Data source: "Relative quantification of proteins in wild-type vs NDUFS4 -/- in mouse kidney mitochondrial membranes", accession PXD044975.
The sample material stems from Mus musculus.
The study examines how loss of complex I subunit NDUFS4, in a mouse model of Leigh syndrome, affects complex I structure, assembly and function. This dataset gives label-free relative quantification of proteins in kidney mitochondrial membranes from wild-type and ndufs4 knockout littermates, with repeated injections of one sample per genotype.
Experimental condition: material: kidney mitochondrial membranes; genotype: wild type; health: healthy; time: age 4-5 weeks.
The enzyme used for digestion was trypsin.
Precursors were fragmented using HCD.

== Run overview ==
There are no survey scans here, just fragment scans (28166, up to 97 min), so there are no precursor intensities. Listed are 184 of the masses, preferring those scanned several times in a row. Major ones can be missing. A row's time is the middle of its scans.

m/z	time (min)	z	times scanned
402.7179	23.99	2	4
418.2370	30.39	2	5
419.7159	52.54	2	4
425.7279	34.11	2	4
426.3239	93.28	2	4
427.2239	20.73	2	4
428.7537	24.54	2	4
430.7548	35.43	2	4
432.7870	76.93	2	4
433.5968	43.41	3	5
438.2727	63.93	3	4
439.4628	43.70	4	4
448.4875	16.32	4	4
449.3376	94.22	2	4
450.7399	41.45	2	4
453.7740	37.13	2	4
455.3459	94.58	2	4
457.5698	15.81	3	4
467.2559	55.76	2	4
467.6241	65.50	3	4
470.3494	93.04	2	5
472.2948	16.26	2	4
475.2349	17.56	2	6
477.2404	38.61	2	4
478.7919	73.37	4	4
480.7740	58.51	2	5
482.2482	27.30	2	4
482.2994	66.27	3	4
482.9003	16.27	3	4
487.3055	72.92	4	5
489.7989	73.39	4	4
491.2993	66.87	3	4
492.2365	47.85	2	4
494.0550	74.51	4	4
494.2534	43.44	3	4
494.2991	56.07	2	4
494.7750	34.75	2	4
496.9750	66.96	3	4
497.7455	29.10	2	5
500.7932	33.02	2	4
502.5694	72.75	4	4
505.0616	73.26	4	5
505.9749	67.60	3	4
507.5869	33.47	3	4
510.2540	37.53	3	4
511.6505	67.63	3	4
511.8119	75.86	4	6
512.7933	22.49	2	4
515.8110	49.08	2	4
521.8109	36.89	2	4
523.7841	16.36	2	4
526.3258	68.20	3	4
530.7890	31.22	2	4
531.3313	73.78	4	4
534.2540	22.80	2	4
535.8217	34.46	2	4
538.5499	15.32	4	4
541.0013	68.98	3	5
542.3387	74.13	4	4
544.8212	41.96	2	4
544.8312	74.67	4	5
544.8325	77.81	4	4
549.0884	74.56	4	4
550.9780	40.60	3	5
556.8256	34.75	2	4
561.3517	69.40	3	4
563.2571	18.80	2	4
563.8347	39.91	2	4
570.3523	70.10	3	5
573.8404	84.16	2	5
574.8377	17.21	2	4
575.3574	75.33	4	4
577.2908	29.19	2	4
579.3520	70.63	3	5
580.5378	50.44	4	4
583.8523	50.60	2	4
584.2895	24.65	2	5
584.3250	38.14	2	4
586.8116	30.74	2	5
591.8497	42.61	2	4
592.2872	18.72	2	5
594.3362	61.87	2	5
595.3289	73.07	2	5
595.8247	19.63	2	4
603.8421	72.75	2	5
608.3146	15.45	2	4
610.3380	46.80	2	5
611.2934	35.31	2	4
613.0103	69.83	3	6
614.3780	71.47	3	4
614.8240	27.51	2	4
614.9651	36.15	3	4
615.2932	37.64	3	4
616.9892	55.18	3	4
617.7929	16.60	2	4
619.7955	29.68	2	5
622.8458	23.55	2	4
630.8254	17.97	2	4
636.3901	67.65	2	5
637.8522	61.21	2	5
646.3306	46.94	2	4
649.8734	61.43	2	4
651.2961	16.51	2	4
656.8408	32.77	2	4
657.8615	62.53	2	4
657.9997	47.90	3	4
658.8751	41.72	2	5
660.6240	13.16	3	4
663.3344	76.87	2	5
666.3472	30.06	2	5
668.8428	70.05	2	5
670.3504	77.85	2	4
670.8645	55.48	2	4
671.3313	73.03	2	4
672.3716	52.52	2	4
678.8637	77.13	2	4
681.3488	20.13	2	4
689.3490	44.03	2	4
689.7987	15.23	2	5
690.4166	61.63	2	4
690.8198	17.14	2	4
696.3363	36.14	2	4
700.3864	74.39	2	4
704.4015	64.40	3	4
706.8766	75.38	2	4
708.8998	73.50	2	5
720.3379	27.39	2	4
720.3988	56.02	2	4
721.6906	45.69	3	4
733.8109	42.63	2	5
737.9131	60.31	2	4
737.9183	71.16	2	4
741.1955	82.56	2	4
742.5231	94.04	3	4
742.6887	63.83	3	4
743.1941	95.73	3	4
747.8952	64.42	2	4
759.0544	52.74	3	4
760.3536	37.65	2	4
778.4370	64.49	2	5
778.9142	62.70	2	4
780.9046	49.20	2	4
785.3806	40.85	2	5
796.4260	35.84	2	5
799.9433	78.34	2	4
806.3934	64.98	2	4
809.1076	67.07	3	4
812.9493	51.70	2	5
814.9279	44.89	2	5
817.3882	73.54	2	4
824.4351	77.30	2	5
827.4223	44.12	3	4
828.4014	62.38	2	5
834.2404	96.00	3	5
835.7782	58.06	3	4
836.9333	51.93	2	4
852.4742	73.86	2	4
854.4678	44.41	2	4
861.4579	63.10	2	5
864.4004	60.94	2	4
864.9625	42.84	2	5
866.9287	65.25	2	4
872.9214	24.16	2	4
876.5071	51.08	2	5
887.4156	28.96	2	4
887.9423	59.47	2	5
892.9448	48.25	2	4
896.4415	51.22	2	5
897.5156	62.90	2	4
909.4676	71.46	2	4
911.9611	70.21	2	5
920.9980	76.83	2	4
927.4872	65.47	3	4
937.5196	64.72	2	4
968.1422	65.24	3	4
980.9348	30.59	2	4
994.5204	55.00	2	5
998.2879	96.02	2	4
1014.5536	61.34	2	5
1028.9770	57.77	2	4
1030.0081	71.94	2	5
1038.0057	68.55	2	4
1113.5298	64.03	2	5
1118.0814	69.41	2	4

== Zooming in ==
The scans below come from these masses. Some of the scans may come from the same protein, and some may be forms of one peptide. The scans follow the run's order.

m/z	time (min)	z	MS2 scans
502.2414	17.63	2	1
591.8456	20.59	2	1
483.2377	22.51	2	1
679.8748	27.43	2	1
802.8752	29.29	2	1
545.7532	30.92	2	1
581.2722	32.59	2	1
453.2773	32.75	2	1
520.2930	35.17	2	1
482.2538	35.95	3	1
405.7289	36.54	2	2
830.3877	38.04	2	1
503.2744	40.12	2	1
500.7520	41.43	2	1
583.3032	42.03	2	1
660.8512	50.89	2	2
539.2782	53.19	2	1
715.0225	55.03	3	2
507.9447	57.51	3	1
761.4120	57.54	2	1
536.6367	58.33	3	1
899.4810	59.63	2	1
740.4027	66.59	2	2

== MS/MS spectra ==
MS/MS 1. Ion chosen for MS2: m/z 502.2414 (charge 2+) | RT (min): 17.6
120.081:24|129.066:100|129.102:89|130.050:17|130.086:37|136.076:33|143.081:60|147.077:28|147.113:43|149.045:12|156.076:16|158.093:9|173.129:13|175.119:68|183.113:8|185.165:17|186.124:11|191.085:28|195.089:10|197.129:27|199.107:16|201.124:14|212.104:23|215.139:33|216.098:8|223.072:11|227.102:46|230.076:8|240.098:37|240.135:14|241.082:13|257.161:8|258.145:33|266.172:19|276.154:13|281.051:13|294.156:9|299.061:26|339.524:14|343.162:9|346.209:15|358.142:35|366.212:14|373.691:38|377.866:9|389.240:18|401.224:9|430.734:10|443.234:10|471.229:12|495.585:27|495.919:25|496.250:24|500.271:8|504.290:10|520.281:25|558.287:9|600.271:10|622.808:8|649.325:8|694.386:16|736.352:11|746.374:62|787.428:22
Potential peptides:
* EQPEMLEK [0.99]
Protein: Glutathione S-transferase kappa 1 (Gstk1, Q9DCM2)
Ions assigned:
- y1+ +K, 147.11
- y2+ +E, 276.15
- y3+ +L, 389.24
- y4+ +M, 520.28
- y5+ +E, 649.33
- y6+ +P, 746.37
- y6++, 373.69
- y1-H2O+, 129.10
- y1-NH3+, 130.09
- y2-H2O+, 258.15
- b2-H2O+, 240.10
- b2-NH3+, 241.08
- int(PEM), 358.14
- int(PEML), 471.23
- int(PEMLE), 600.27

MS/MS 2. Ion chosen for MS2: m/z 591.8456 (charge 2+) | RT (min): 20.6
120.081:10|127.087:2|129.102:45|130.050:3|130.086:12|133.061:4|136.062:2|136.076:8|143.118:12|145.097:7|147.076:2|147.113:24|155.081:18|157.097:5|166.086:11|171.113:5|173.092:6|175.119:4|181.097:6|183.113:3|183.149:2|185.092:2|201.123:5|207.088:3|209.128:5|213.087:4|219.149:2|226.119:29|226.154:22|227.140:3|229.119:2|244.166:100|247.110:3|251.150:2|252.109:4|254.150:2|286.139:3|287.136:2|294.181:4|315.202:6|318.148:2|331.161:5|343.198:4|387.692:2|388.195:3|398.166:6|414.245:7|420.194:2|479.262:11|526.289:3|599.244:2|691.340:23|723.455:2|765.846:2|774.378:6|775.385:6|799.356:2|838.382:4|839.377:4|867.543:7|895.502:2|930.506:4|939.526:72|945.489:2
Potential peptides:
* SGIRPLVTDPK [0.70]
Protein: Glycerol-3-phosphate dehydrogenase, mitochondrial (Gpd2, Q64521), if the peptide is right
Ions assigned:
- y1+ +K, 147.11
- y2+ +P, 244.17
- b4+, 414.25
- b7+ +PLV, 723.46
- b9+ +TD, 939.53
- y1-H2O+, 129.10
- y1-NH3+, 130.09
- y2-H2O+, 226.15
- y2-NH3+, 227.14
- int(PLVTD), 526.29

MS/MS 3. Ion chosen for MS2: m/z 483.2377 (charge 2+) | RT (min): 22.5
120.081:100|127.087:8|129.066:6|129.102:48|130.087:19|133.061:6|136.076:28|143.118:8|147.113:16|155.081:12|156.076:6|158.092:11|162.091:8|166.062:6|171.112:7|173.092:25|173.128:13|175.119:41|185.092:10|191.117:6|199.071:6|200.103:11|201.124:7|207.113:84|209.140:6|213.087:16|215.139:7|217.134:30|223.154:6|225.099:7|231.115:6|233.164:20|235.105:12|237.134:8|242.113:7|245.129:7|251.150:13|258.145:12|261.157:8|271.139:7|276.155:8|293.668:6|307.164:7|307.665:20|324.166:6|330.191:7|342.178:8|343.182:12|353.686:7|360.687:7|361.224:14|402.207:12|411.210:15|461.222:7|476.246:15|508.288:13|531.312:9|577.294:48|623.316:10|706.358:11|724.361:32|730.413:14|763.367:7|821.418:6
Potential peptides:
* SGPFTDSVR [0.99]
Protein: Glycerol-3-phosphate dehydrogenase, mitochondrial (Gpd2, Q64521)
Ions assigned:
- y1+ +R, 175.12
- y3+ +SV, 361.22
- y4+ +D, 476.25
- y5+ +T, 577.29
- y6+ +F, 724.36
- y7+ +P, 821.42
- y7++, 411.21
- b3+ +SGP, 242.11
- y1-NH3+, 158.09
- y6-H2O+, 706.36
- y7-H2O++, 402.21
- imm(F), 120.08

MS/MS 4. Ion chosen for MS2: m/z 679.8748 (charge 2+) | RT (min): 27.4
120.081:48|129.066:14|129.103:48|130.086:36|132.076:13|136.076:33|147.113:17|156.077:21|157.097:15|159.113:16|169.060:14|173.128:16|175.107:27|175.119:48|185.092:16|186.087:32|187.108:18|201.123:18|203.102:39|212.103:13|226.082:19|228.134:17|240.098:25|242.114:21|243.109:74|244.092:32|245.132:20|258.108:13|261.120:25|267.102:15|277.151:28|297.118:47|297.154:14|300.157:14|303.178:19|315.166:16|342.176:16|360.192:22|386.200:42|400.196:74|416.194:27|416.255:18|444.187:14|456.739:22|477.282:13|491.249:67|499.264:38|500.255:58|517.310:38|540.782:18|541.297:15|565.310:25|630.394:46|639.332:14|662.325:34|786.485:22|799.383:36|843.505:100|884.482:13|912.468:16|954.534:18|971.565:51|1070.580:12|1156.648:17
Potential peptides:
* TTGQQGGVLTLQR [0.99]
Protein: Meprin A subunit beta (Mep1b, Q61847)
Ions assigned:
- y1+ +R, 175.12
- y2+ +Q, 303.18
- y4+ +TL, 517.31
- y5+ +L, 630.39
- y7+ +GV, 786.49
- y8+ +G, 843.51
- y9+ +Q, 971.57
- y11+ +GQ, 1156.65
- b2+ +TT, 203.10
- y9-NH3+, 954.53
- y9-H2O++, 477.28
- b2-H2O+, 185.09
- b3-H2O+, 242.11
- a2+, 175.11
- int(QGG), 243.11
- int(QGGV), 342.18

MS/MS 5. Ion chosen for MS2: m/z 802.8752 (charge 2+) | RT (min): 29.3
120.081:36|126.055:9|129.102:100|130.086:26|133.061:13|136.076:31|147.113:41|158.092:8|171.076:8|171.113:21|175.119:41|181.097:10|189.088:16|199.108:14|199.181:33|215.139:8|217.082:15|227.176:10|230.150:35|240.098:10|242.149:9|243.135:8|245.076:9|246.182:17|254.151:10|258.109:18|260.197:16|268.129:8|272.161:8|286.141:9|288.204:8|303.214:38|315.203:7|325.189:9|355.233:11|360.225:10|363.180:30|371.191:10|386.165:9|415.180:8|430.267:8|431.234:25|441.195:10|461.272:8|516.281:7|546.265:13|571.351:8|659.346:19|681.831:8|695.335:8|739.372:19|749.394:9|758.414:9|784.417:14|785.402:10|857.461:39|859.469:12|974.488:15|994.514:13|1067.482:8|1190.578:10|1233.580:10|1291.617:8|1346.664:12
Potential peptides:
* DTPTSEDTVLDGQAR [0.99]
Protein: Barttin (Bsnd, Q8VIM4)
Ions assigned:
- y1+ +R, 175.12
- y4+ +GQA, 431.23
- y5+ +D, 546.27
- y6+ +L, 659.35
- y7+ +V, 758.41
- y8+ +T, 859.47
- y9+ +D, 974.49
- y11+ +SE, 1190.58
- y12+ +T, 1291.62
- b2+ +DT, 217.08
- b4+ +PT, 415.18
- y1-NH3+, 158.09
- y7-NH3++, 371.19
- a2+, 189.09
- a3+, 286.14

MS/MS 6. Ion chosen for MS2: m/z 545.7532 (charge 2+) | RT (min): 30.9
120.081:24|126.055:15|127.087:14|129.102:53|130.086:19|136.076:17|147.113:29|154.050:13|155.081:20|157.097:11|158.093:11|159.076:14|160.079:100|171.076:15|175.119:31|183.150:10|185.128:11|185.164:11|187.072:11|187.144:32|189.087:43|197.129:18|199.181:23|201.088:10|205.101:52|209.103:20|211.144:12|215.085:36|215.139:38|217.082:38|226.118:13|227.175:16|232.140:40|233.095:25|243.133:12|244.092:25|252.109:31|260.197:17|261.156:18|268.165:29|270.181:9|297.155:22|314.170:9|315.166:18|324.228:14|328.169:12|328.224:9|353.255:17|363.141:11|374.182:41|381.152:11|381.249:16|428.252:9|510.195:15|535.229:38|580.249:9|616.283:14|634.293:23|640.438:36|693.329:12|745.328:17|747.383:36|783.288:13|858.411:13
Potential peptides:
* MTLENQHAF [0.75]
Protein: Meprin A subunit beta (Mep1b, Q61847), if the peptide is right
Ions assigned:
- y3+ +HAF, 374.18
- y5+ +NQ, 616.28
- y6+ +E, 745.33
- y7+ +L, 858.41
- b2+ +MT, 233.10
- b2-H2O+, 215.09
- b3-H2O+, 328.17
- a2+, 205.10
- imm(F), 120.08

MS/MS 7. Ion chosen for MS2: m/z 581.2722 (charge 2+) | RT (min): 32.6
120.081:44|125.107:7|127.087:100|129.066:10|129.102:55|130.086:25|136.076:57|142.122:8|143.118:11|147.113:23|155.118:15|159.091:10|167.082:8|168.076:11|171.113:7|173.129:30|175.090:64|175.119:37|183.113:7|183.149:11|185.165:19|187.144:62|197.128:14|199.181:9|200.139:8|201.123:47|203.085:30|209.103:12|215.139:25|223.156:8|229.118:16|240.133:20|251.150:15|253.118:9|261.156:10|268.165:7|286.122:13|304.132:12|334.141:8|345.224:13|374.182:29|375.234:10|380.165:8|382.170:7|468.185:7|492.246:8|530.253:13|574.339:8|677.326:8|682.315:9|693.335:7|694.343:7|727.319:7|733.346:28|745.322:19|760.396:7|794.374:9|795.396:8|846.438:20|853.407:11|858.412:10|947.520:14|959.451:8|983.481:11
Potential peptides:
* AMTLENQHAF [0.70]
Protein: Meprin A subunit beta (Mep1b, Q61847), if the peptide is right
Ions assigned:
- y3+ +HAF, 374.18
- y6+ +ENQ, 745.32
- y7+ +L, 858.41
- y8+ +T, 959.45
- b2+ +AM, 203.09
- b3+ +T, 304.13
- y6-H2O+, 727.32
- b3-H2O+, 286.12
- a2+, 175.09
- int(NQH), 380.17
- imm(F), 120.08

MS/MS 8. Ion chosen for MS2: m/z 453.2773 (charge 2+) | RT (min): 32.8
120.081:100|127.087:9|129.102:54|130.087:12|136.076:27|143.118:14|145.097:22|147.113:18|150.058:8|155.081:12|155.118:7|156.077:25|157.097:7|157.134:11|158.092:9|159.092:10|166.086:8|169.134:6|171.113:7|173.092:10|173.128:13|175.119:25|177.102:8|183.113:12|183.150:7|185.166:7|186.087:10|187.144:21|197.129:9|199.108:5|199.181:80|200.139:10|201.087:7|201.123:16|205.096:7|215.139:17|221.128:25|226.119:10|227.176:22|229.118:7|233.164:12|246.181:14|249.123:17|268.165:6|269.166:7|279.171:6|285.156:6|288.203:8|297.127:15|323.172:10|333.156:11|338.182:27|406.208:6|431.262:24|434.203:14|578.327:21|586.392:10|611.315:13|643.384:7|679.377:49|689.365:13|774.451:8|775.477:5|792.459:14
Potential peptides:
* ILTFGQVK [0.99]
Protein: Phosphatidylserine decarboxylase proenzyme, mitochondrial (Pisd, Q8BSF4)
Ions assigned:
- y1+ +K, 147.11
- y2+ +V, 246.18
- y4+ +GQ, 431.26
- y5+ +F, 578.33
- y6+ +T, 679.38
- y7+ +L, 792.46
- b2+ +IL, 227.18
- y1-H2O+, 129.10
- y1-NH3+, 130.09
- y7-H2O+, 774.45
- a2+, 199.18
- int(GQV), 285.16
- int(FGQ), 333.16
- int(TFGQ), 434.20
- imm(F), 120.08

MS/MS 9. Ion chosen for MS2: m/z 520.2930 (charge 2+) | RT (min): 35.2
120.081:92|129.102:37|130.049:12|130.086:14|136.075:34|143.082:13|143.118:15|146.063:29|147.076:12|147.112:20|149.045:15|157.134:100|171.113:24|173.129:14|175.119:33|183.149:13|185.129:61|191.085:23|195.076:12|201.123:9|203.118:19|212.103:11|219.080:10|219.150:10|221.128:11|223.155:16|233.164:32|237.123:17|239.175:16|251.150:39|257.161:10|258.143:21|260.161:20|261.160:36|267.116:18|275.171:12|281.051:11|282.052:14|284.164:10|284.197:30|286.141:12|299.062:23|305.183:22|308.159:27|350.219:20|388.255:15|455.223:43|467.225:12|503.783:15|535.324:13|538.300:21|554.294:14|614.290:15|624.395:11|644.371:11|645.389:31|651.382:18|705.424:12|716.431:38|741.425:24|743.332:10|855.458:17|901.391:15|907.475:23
Potential peptides:
* LASTLVHLGE [0.45]
Protein: Clathrin heavy chain 1 (Cltc, Q68FD5), if the peptide is right
Ions assigned:
- y4+, 455.22
- y5+ +V, 554.29
- y8+ +STL, 855.46
- b2+ +LA, 185.13
- y1-H2O+, 130.05
- a2+, 157.13

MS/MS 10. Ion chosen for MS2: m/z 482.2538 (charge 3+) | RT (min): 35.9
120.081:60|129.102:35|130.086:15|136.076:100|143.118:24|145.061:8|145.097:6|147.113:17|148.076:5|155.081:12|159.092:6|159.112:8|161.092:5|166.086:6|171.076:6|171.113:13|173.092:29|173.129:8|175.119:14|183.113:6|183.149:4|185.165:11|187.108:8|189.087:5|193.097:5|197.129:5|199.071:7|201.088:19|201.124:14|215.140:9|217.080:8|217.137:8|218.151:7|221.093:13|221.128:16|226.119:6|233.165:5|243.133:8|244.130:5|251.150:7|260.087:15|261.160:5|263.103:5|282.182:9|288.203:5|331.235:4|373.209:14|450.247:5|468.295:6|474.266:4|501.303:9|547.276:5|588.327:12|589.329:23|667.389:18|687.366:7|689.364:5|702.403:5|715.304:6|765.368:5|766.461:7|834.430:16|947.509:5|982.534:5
Potential peptides:
* YGLESEVAQHLAK [0.99]
Protein: Glycerol-3-phosphate dehydrogenase, mitochondrial (Gpd2, Q64521)
Ions assigned:
- y1+ +K, 147.11
- y2+ +A, 218.15
- y3+ +L, 331.24
- y4+ +H, 468.30
- y6+ +AQ, 667.39
- y7+ +V, 766.46
- y9+ +SE, 982.53
- b2+ +YG, 221.09
- y1-H2O+, 129.10
- y1-NH3+, 130.09
- y2-NH3+, 201.12
- a2+, 193.10
- int(AQHL), 450.25
- imm(Y), 136.08

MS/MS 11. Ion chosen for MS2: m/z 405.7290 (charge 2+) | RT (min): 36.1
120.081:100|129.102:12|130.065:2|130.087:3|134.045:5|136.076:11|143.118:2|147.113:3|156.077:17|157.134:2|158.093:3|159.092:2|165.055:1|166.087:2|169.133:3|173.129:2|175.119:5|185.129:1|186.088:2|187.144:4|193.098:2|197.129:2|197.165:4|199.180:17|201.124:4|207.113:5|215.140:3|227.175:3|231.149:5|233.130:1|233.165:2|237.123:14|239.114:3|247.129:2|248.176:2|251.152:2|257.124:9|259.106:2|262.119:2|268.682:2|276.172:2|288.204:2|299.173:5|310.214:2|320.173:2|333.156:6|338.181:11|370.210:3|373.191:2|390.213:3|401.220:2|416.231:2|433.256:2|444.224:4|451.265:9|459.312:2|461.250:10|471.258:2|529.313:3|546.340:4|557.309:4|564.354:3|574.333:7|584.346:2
Potential peptides:
* KFNALFA [0.80]
Protein: Clathrin heavy chain 1 (Cltc, Q68FD5), if the peptide is right
Ions assigned:
- y2+ +FA, 237.12
- b2+ +KF, 276.17
- b3+ +N, 390.21
- b4+ +A, 461.25
- b5+ +L, 574.33
- b3-NH3+, 373.19
- b4-NH3+, 444.22
- b5-NH3+, 557.31
- a2+, 248.18
- a4+, 433.26
- a5+, 546.34
- int(AL-CO), 157.13
- int(NA-CO), 158.09
- int(AL), 185.13
- int(NA), 186.09
- int(FN), 262.12
- int(NAL), 299.17
- int(FNA), 333.16
- imm(F), 120.08

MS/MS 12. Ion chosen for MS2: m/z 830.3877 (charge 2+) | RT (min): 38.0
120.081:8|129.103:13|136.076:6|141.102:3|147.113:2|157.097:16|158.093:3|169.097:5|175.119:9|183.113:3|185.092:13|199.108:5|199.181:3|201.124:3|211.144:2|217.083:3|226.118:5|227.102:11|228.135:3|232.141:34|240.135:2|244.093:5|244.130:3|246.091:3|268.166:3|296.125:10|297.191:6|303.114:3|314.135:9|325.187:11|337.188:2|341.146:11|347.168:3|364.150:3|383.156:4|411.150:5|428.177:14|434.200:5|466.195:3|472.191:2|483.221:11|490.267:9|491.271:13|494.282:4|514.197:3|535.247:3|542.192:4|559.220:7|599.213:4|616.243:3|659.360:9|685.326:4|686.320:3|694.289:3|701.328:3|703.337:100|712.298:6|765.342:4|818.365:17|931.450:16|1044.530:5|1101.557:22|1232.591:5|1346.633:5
Potential peptides:
* SPENMGLLDPATSDGR [0.99]
Protein: Glycerol-3-phosphate dehydrogenase, mitochondrial (Gpd2, Q64521)
Ions assigned:
- y1+ +R, 175.12
- y2+ +G, 232.14
- y3+ +D, 347.17
- y4+ +S, 434.20
- y5+ +T, 535.25
- y7+ +PA, 703.34
- y8+ +D, 818.37
- y9+ +L, 931.45
- y10+ +L, 1044.53
- y11+ +G, 1101.56
- y12+ +M, 1232.59
- y13+ +N, 1346.63
- b2+ +SP, 185.09
- b3+ +E, 314.14
- b4+ +N, 428.18
- b5+ +M, 559.22
- b6+ +G, 616.24
- y1-NH3+, 158.09
- y7-H2O+, 685.33
- b3-H2O+, 296.13
- b4-NH3+, 411.15
- b5-NH3+, 542.19
- b6-NH3+, 599.21
- b7-NH3+, 712.30
- a2+, 157.10
- int(PA-CO), 141.10
- int(PA), 169.10
- int(PE-CO), 199.11
- int(PE), 227.10
- int(EN), 244.09
- int(NM), 246.09
- int(NMG), 303.11
- int(PEN), 341.15

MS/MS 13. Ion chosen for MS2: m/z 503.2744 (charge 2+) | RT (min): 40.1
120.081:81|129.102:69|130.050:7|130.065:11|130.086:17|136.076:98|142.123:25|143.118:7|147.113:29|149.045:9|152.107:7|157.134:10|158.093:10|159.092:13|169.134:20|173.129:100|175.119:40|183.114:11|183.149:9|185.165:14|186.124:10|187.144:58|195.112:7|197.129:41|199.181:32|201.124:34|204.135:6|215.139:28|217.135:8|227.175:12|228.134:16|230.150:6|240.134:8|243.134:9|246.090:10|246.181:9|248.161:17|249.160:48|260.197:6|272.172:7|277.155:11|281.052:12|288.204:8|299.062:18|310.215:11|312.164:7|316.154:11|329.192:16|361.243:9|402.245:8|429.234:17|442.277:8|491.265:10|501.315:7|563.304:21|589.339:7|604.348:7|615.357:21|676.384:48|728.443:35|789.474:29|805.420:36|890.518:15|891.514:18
Potential peptides:
* SLESFLGPR [0.99]
Protein: Phosphatidylserine decarboxylase proenzyme, mitochondrial (Pisd, Q8BSF4)
Ions assigned:
- y1+ +R, 175.12
- y2+ +P, 272.17
- y3+ +G, 329.19
- y4+ +L, 442.28
- y6+ +SF, 676.38
- y7+ +E, 805.42
- b2+ +SL, 201.12
- y1-NH3+, 158.09
- y3-NH3+, 312.16
- b2-H2O+, 183.11
- a2+, 173.13
- imm(F), 120.08

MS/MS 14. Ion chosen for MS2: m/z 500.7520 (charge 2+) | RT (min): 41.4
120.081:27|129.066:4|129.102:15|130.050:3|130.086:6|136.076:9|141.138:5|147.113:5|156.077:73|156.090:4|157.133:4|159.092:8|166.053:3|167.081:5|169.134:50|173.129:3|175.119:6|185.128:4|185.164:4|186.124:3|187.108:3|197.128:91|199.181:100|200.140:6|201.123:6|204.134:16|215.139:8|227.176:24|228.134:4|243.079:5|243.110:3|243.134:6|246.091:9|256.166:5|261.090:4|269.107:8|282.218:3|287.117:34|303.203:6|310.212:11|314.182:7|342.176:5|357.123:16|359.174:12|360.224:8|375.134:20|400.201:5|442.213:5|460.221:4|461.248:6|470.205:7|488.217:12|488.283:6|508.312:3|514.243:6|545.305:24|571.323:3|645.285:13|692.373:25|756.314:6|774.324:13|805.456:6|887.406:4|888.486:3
Potential peptides:
* LLEMNLMH [0.99]
Protein: Clathrin heavy chain 1 (Cltc, Q68FD5)
Ions assigned:
- y1+ +H, 156.08
- y2+ +M, 287.12
- y3+ +L, 400.20
- y4+ +N, 514.24
- y5+ +M, 645.29
- y6+ +E, 774.32
- y7+ +L, 887.41
- b2+ +LL, 227.18
- y2-H2O+, 269.11
- y6-H2O+, 756.31
- a2+, 199.18
- int(EMN-H2O), 357.12
- int(MNL), 359.17
- int(EMN), 375.13
- int(LEMN), 488.22

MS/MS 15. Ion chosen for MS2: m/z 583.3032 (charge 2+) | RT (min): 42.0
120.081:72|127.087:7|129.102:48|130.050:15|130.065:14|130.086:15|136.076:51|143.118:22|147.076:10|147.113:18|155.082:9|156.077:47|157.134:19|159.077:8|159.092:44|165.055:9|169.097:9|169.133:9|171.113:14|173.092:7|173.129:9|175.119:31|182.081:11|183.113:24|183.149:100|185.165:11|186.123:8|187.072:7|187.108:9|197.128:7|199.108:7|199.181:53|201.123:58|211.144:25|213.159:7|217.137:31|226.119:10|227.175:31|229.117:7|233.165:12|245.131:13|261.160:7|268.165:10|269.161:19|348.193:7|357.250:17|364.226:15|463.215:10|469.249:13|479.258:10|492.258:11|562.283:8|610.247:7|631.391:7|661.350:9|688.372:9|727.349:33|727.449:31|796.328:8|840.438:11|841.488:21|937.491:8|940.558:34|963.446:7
Potential peptides:
* EVPIGSWQLH [0.75]
Protein: Meprin A subunit beta (Mep1b, Q61847), if the peptide is right
Ions assigned:
- y1+ +H, 156.08
- y2+ +L, 269.16
- y6+, 727.35
- y7+ +I, 840.44
- y8+ +P, 937.49
- y8++, 469.25
- b2+ +EV, 229.12
- a2+, 201.12
- imm(W), 159.09

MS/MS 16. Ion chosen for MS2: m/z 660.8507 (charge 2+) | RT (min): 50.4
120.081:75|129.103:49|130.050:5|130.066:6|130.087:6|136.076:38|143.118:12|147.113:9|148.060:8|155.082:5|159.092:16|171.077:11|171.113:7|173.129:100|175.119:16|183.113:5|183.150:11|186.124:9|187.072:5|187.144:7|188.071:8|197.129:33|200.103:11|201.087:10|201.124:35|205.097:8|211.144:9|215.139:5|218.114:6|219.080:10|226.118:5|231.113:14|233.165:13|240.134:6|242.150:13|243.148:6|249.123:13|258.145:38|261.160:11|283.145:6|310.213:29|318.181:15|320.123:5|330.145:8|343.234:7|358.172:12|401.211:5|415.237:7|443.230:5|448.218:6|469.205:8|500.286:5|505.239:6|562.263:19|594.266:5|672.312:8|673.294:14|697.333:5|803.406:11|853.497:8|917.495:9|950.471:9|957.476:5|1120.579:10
Potential peptides:
* TVGLFLQGGKDW [0.99]
Protein: Glycerol-3-phosphate dehydrogenase, mitochondrial (Gpd2, Q64521)
Ions assigned:
- y1+ +W, 205.10
- y2+ +D, 320.12
- y3+ +K, 448.22
- y4+ +G, 505.24
- y5+ +G, 562.26
- y7+ +LQ, 803.41
- y8+ +F, 950.47
- y10+ +GL, 1120.58
- b2+ +TV, 201.12
- b3+ +G, 258.15
- y6-H2O+, 672.31
- y6-NH3+, 673.29
- b2-H2O+, 183.11
- b3-H2O+, 240.13
- b5-H2O+, 500.29
- a2+, 173.13
- int(GL-CO), 143.12
- int(GL), 171.11
- int(GK), 186.12
- int(LF-CO), 233.17
- int(LQ), 242.15
- int(LF), 261.16
- int(GLF), 318.18
- int(GGKD), 358.17
- imm(F), 120.08
- imm(W), 159.09

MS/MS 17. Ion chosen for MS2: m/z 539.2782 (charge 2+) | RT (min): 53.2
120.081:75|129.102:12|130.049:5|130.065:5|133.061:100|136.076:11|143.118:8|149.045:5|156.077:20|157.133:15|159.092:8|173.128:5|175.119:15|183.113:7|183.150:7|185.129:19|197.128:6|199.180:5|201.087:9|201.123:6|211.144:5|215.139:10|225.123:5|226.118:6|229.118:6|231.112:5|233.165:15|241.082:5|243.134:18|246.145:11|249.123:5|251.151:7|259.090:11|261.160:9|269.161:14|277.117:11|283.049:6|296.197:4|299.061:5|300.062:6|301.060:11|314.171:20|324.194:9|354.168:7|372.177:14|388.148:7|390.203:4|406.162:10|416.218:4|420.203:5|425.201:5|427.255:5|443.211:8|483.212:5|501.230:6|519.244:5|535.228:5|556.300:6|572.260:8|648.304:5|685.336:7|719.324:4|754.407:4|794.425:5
Potential peptides:
* LAELEEFIN [0.99]
Protein: Clathrin heavy chain 1 (Cltc, Q68FD5)
Ions assigned:
- y1+ +N, 133.06
- y2+ +I, 246.15
- b2+ +LA, 185.13
- b3+ +E, 314.17
- b4+ +L, 427.26
- b5+ +E, 556.30
- b6+ +E, 685.34
- y2-NH3+, 229.12
- a2+, 157.13
- int(ELE-H2O), 354.17
- int(ELE), 372.18
- int(EEF-H2O), 388.15
- int(EFI), 390.20
- int(EEF), 406.16
- int(AELE), 443.21
- int(LEEF), 519.24
- imm(F), 120.08

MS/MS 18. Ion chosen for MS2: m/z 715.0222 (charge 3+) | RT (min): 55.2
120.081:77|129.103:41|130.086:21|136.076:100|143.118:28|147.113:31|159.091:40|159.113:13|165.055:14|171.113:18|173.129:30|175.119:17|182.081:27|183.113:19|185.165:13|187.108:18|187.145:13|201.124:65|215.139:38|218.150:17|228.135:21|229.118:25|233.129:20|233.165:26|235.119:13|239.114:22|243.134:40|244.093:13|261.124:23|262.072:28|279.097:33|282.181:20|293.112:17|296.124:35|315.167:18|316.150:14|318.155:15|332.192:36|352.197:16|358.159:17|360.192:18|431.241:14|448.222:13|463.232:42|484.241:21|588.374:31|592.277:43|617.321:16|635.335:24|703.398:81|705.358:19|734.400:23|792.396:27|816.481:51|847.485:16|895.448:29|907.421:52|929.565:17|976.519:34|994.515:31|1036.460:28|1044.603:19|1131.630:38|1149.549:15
Potential peptides:
* WPHTIPYVLEDSLEMNAK [0.99]
Protein: Meprin A subunit beta (Mep1b, Q61847)
Ions assigned:
- y1+ +K, 147.11
- y2+ +A, 218.15
- y3+ +N, 332.19
- y4+ +M, 463.23
- y5+ +E, 592.28
- y6+ +L, 705.36
- y7+ +S, 792.40
- y8+ +D, 907.42
- y9+ +E, 1036.46
- y10+ +L, 1149.55
- b5+, 635.34
- b7+ +PY, 895.45
- b7++, 448.22
- b8+ +V, 994.52
- y1-H2O+, 129.10
- y1-NH3+, 130.09
- y2-NH3+, 201.12
- y3-NH3+, 315.17
- b5-H2O+, 617.32
- int(DSL), 316.15
- int(HTI), 352.20
- int(LED), 358.16
- int(PYV), 360.19
- imm(Y), 136.08
- imm(W), 159.09

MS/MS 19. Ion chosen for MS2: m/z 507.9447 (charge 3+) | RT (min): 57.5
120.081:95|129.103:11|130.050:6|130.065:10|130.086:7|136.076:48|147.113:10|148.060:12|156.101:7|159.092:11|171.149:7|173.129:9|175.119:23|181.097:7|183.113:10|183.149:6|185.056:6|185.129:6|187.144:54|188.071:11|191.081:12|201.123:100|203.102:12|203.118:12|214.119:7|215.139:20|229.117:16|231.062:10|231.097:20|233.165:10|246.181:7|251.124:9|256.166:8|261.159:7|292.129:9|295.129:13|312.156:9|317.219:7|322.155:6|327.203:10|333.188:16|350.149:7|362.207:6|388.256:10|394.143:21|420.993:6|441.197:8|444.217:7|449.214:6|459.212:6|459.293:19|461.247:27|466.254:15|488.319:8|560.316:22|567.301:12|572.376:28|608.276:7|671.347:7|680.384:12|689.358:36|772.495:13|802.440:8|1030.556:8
Potential peptides:
* DITEYQSILAAAVK [0.99]
Protein: Glutathione S-transferase kappa 1 (Gstk1, Q9DCM2)
Ions assigned:
- y1+ +K, 147.11
- y2+ +V, 246.18
- y3+ +A, 317.22
- y4+ +A, 388.26
- y5+ +A, 459.29
- y6+ +L, 572.38
- y8+ +SI, 772.50
- b2+ +DI, 229.12
- b4+ +TE, 459.21
- y1-H2O+, 129.10
- y1-NH3+, 130.09
- b3-H2O+, 312.16
- b4-H2O+, 441.20
- a2+, 201.12
- int(AAA), 214.12
- int(LAA), 256.17
- int(LAAA), 327.20
- imm(Y), 136.08

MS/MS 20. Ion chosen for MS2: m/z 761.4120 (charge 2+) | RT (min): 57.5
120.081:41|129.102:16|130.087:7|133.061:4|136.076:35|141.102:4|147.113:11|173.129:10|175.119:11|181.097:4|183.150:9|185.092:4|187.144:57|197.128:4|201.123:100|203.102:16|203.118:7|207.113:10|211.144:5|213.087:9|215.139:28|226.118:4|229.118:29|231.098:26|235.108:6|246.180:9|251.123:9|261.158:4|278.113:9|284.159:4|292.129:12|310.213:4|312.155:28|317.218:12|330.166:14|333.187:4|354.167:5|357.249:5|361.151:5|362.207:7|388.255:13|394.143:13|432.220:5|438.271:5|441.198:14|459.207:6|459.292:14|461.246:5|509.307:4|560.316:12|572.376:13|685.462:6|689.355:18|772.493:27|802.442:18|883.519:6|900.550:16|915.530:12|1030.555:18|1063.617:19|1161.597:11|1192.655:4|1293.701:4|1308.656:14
The same neutral mass as scan 19, at another charge and at about the same time. Recurring here: that scan's b4+, y1+, y2+, y3+, y4+, y5+, y6+ and y8+.
Potential peptides:
* DITEYQSILAAAVK [0.99]
Protein: Glutathione S-transferase kappa 1 (Gstk1, Q9DCM2)
Ions assigned:
- y1+ +K, 147.11
- y2+ +V, 246.18
- y3+ +A, 317.22
- y4+ +A, 388.26
- y5+ +A, 459.29
- y6+ +L, 572.38
- y7+ +I, 685.46
- y8+ +S, 772.49
- y9+ +Q, 900.55
- y10+ +Y, 1063.62
- y11+ +E, 1192.66
- y12+ +T, 1293.70
- b2+ +DI, 229.12
- b3+ +T, 330.17
- b4+ +E, 459.21
- y1-H2O+, 129.10
- y1-NH3+, 130.09
- y9-NH3+, 883.52
- b3-H2O+, 312.16
- b4-H2O+, 441.20
- a2+, 201.12
- int(IT-CO), 187.14
- int(IT-H2O), 197.13
- int(TE-CO), 203.10
- int(TE-H2O), 213.09
- int(IT), 215.14
- int(TE), 231.10
- int(YQ), 292.13
- imm(Y), 136.08

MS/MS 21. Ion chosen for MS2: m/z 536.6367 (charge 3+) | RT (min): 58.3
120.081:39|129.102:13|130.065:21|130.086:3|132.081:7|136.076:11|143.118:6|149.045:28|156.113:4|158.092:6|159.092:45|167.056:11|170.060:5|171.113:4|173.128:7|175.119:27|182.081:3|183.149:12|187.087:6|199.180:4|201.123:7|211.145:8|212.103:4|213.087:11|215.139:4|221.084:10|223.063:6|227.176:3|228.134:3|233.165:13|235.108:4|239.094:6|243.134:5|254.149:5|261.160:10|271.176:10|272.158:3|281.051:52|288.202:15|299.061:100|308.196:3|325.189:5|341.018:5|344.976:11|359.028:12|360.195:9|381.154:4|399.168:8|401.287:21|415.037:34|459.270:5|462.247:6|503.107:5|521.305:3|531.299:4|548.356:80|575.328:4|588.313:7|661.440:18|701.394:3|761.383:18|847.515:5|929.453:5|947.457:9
Potential peptides:
* KVGYTPDWIFLLR [0.99]
Protein: Clathrin heavy chain 1 (Cltc, Q68FD5)
Ions assigned:
- y1+ +R, 175.12
- y2+ +L, 288.20
- y3+ +L, 401.29
- y4+ +F, 548.36
- y5+ +I, 661.44
- y6+ +W, 847.52
- b7+, 761.38
- b8+ +W, 947.46
- y1-NH3+, 158.09
- y2-NH3+, 271.18
- b2-NH3+, 211.15
- b8-H2O+, 929.45
- int(PDW), 399.17
- imm(F), 120.08
- imm(Y), 136.08
- imm(W), 159.09

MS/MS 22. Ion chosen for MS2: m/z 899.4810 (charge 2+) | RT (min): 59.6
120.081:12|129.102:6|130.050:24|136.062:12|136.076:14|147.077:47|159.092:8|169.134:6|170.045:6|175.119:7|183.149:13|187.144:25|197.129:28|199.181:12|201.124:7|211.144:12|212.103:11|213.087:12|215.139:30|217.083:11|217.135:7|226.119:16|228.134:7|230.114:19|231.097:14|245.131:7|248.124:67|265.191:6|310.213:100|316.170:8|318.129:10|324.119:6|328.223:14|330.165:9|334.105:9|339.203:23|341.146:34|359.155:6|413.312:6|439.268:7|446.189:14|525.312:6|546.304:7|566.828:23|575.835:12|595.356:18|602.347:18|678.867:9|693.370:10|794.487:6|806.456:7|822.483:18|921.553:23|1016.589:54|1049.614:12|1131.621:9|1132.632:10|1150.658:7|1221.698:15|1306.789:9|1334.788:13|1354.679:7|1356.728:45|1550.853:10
Potential peptides:
* RPLIDQVVQTALSETQ [0.90]
Protein: Clathrin heavy chain 1 (Cltc, Q68FD5)
Ions assigned:
- y1+ +Q, 147.08
- y2+ +T, 248.12
- b5+, 595.36
- b7+ +QV, 822.48
- b8+ +V, 921.55
- b9+ +Q, 1049.61
- b9++, 525.31
- b10+ +T, 1150.66
- b10++, 575.84
- b11+ +A, 1221.70
- b12+ +L, 1334.79
- b14+ +SE, 1550.85
- y1-NH3+, 130.05
- y2-H2O+, 230.11
- y2-NH3+, 231.10
- y3-H2O+, 359.16
- y4-H2O+, 446.19
- b10-H2O++, 566.83
- b11-H2O++, 602.35
- a7+, 794.49
- a12+, 1306.79
- int(SET), 318.13
- int(LSE), 330.17

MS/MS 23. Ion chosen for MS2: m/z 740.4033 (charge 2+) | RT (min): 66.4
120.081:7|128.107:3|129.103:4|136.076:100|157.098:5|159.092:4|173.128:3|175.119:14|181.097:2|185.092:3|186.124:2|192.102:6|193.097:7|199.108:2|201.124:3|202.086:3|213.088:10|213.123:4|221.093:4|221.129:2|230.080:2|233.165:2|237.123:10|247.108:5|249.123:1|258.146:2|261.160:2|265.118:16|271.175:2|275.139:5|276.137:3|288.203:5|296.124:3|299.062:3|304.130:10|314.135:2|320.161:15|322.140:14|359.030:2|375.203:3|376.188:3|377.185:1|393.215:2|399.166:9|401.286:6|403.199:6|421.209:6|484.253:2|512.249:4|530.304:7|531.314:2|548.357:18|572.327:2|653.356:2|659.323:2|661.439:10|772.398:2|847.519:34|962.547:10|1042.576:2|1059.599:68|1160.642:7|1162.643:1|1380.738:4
Compared with scan 21, this peptide measures about 128.10 Da lighter. Shared peaks include that scan's y1+, y2+, y3+, y4+, y5+ and y6+.
Potential peptides:
* VGYTPDWIFLLR [0.99]
Protein: Clathrin heavy chain 1 (Cltc, Q68FD5)
Ions assigned:
- y1+ +R, 175.12
- y2+ +L, 288.20
- y3+ +L, 401.29
- y4+ +F, 548.36
- y5+ +I, 661.44
- y6+ +W, 847.52
- y7+ +D, 962.55
- y8+ +P, 1059.60
- y8++, 530.30
- y9+ +T, 1160.64
- y11+ +GY, 1380.74
- b2+ +VG, 157.10
- b3+ +Y, 320.16
- b4+ +T, 421.21
- y2-NH3+, 271.18
- y8-NH3+, 1042.58
- y10-H2O++, 653.36
- b4-H2O+, 403.20
- a2+, 129.10
- a4+, 393.22
- int(TP-H2O), 181.10
- int(PD-CO), 185.09
- int(GY-CO), 193.10
- int(TP), 199.11
- int(PD), 213.09
- int(GY), 221.09
- int(IF-CO), 233.17
- int(YT-CO), 237.12
- int(YT-H2O), 247.11
- int(IF), 261.16
- int(YT), 265.12
- int(TPD-H2O), 296.12
- int(GYT-H2O), 304.13
- int(TPD), 314.14
- int(GYT), 322.14
- int(PDW), 399.17
- int(PDWI), 512.25
- int(PDWIF), 659.32
- imm(F), 120.08
- imm(Y), 136.08
- imm(W), 159.09

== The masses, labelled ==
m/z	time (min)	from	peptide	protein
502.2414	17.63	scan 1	EQPEMLEK	Gstk1
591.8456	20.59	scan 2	SGIRPLVTDPK (uncertain)	Gpd2, if the peptide is right
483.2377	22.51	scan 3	SGPFTDSVR	Gpd2
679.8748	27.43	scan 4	TTGQQGGVLTLQR	Mep1b
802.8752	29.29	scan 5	DTPTSEDTVLDGQAR	Bsnd
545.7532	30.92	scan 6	MTLENQHAF (uncertain)	Mep1b, if the peptide is right
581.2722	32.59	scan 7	AMTLENQHAF (uncertain)	Mep1b, if the peptide is right
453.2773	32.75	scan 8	ILTFGQVK	Pisd
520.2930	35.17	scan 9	LASTLVHLGE (only a guess)	Cltc, if the peptide is right
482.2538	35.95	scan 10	YGLESEVAQHLAK	Gpd2
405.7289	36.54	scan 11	KFNALFA (uncertain)	Cltc, if the peptide is right
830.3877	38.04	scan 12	SPENMGLLDPATSDGR	Gpd2
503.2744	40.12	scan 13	SLESFLGPR	Pisd
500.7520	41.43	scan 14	LLEMNLMH	Cltc
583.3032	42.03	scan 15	EVPIGSWQLH (uncertain)	Mep1b, if the peptide is right
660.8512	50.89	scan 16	TVGLFLQGGKDW	Gpd2
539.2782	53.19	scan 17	LAELEEFIN	Cltc
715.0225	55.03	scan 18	WPHTIPYVLEDSLEMNAK	Mep1b
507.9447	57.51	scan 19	DITEYQSILAAAVK	Gstk1
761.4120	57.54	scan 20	DITEYQSILAAAVK	Gstk1
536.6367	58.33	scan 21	KVGYTPDWIFLLR	Cltc
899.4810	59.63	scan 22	RPLIDQVVQTALSETQ	Cltc
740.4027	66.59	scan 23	VGYTPDWIFLLR	Cltc

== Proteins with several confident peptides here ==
- Scans 1, 19 and 20: 2 peptides of Glutathione S-transferase kappa 1 (Gstk1, Q9DCM2). These scans cover residues 109-116 and 131-144 of its 226 residues.
- Scans 3, 10, 12 and 16: 4 peptides of Glycerol-3-phosphate dehydrogenase, mitochondrial (Gpd2, Q64521). These scans cover residues 290-298, 324-339, 464-475 and 487-499 of its 727 residues. Scan 2 may belong here too.
- Scans 4 and 18: 2 peptides of Meprin A subunit beta (Mep1b, Q61847). These scans cover residues 72-89 and 364-376 of its 704 residues. Scans 6, 7 and 15 may belong here too.
- Scans 8 and 13: 2 peptides of Phosphatidylserine decarboxylase proenzyme, mitochondrial (Pisd, Q8BSF4). These scans cover residues 191-198 and 211-219 of its 406 residues.
- Scans 14, 17, 21, 22 and 23: 5 peptides of Clathrin heavy chain 1 (Cltc, Q68FD5). These scans cover residues 507-519, 584-591, 968-983 and 1183-1191 of its 1675 residues. Scans 9 and 11 may belong here too.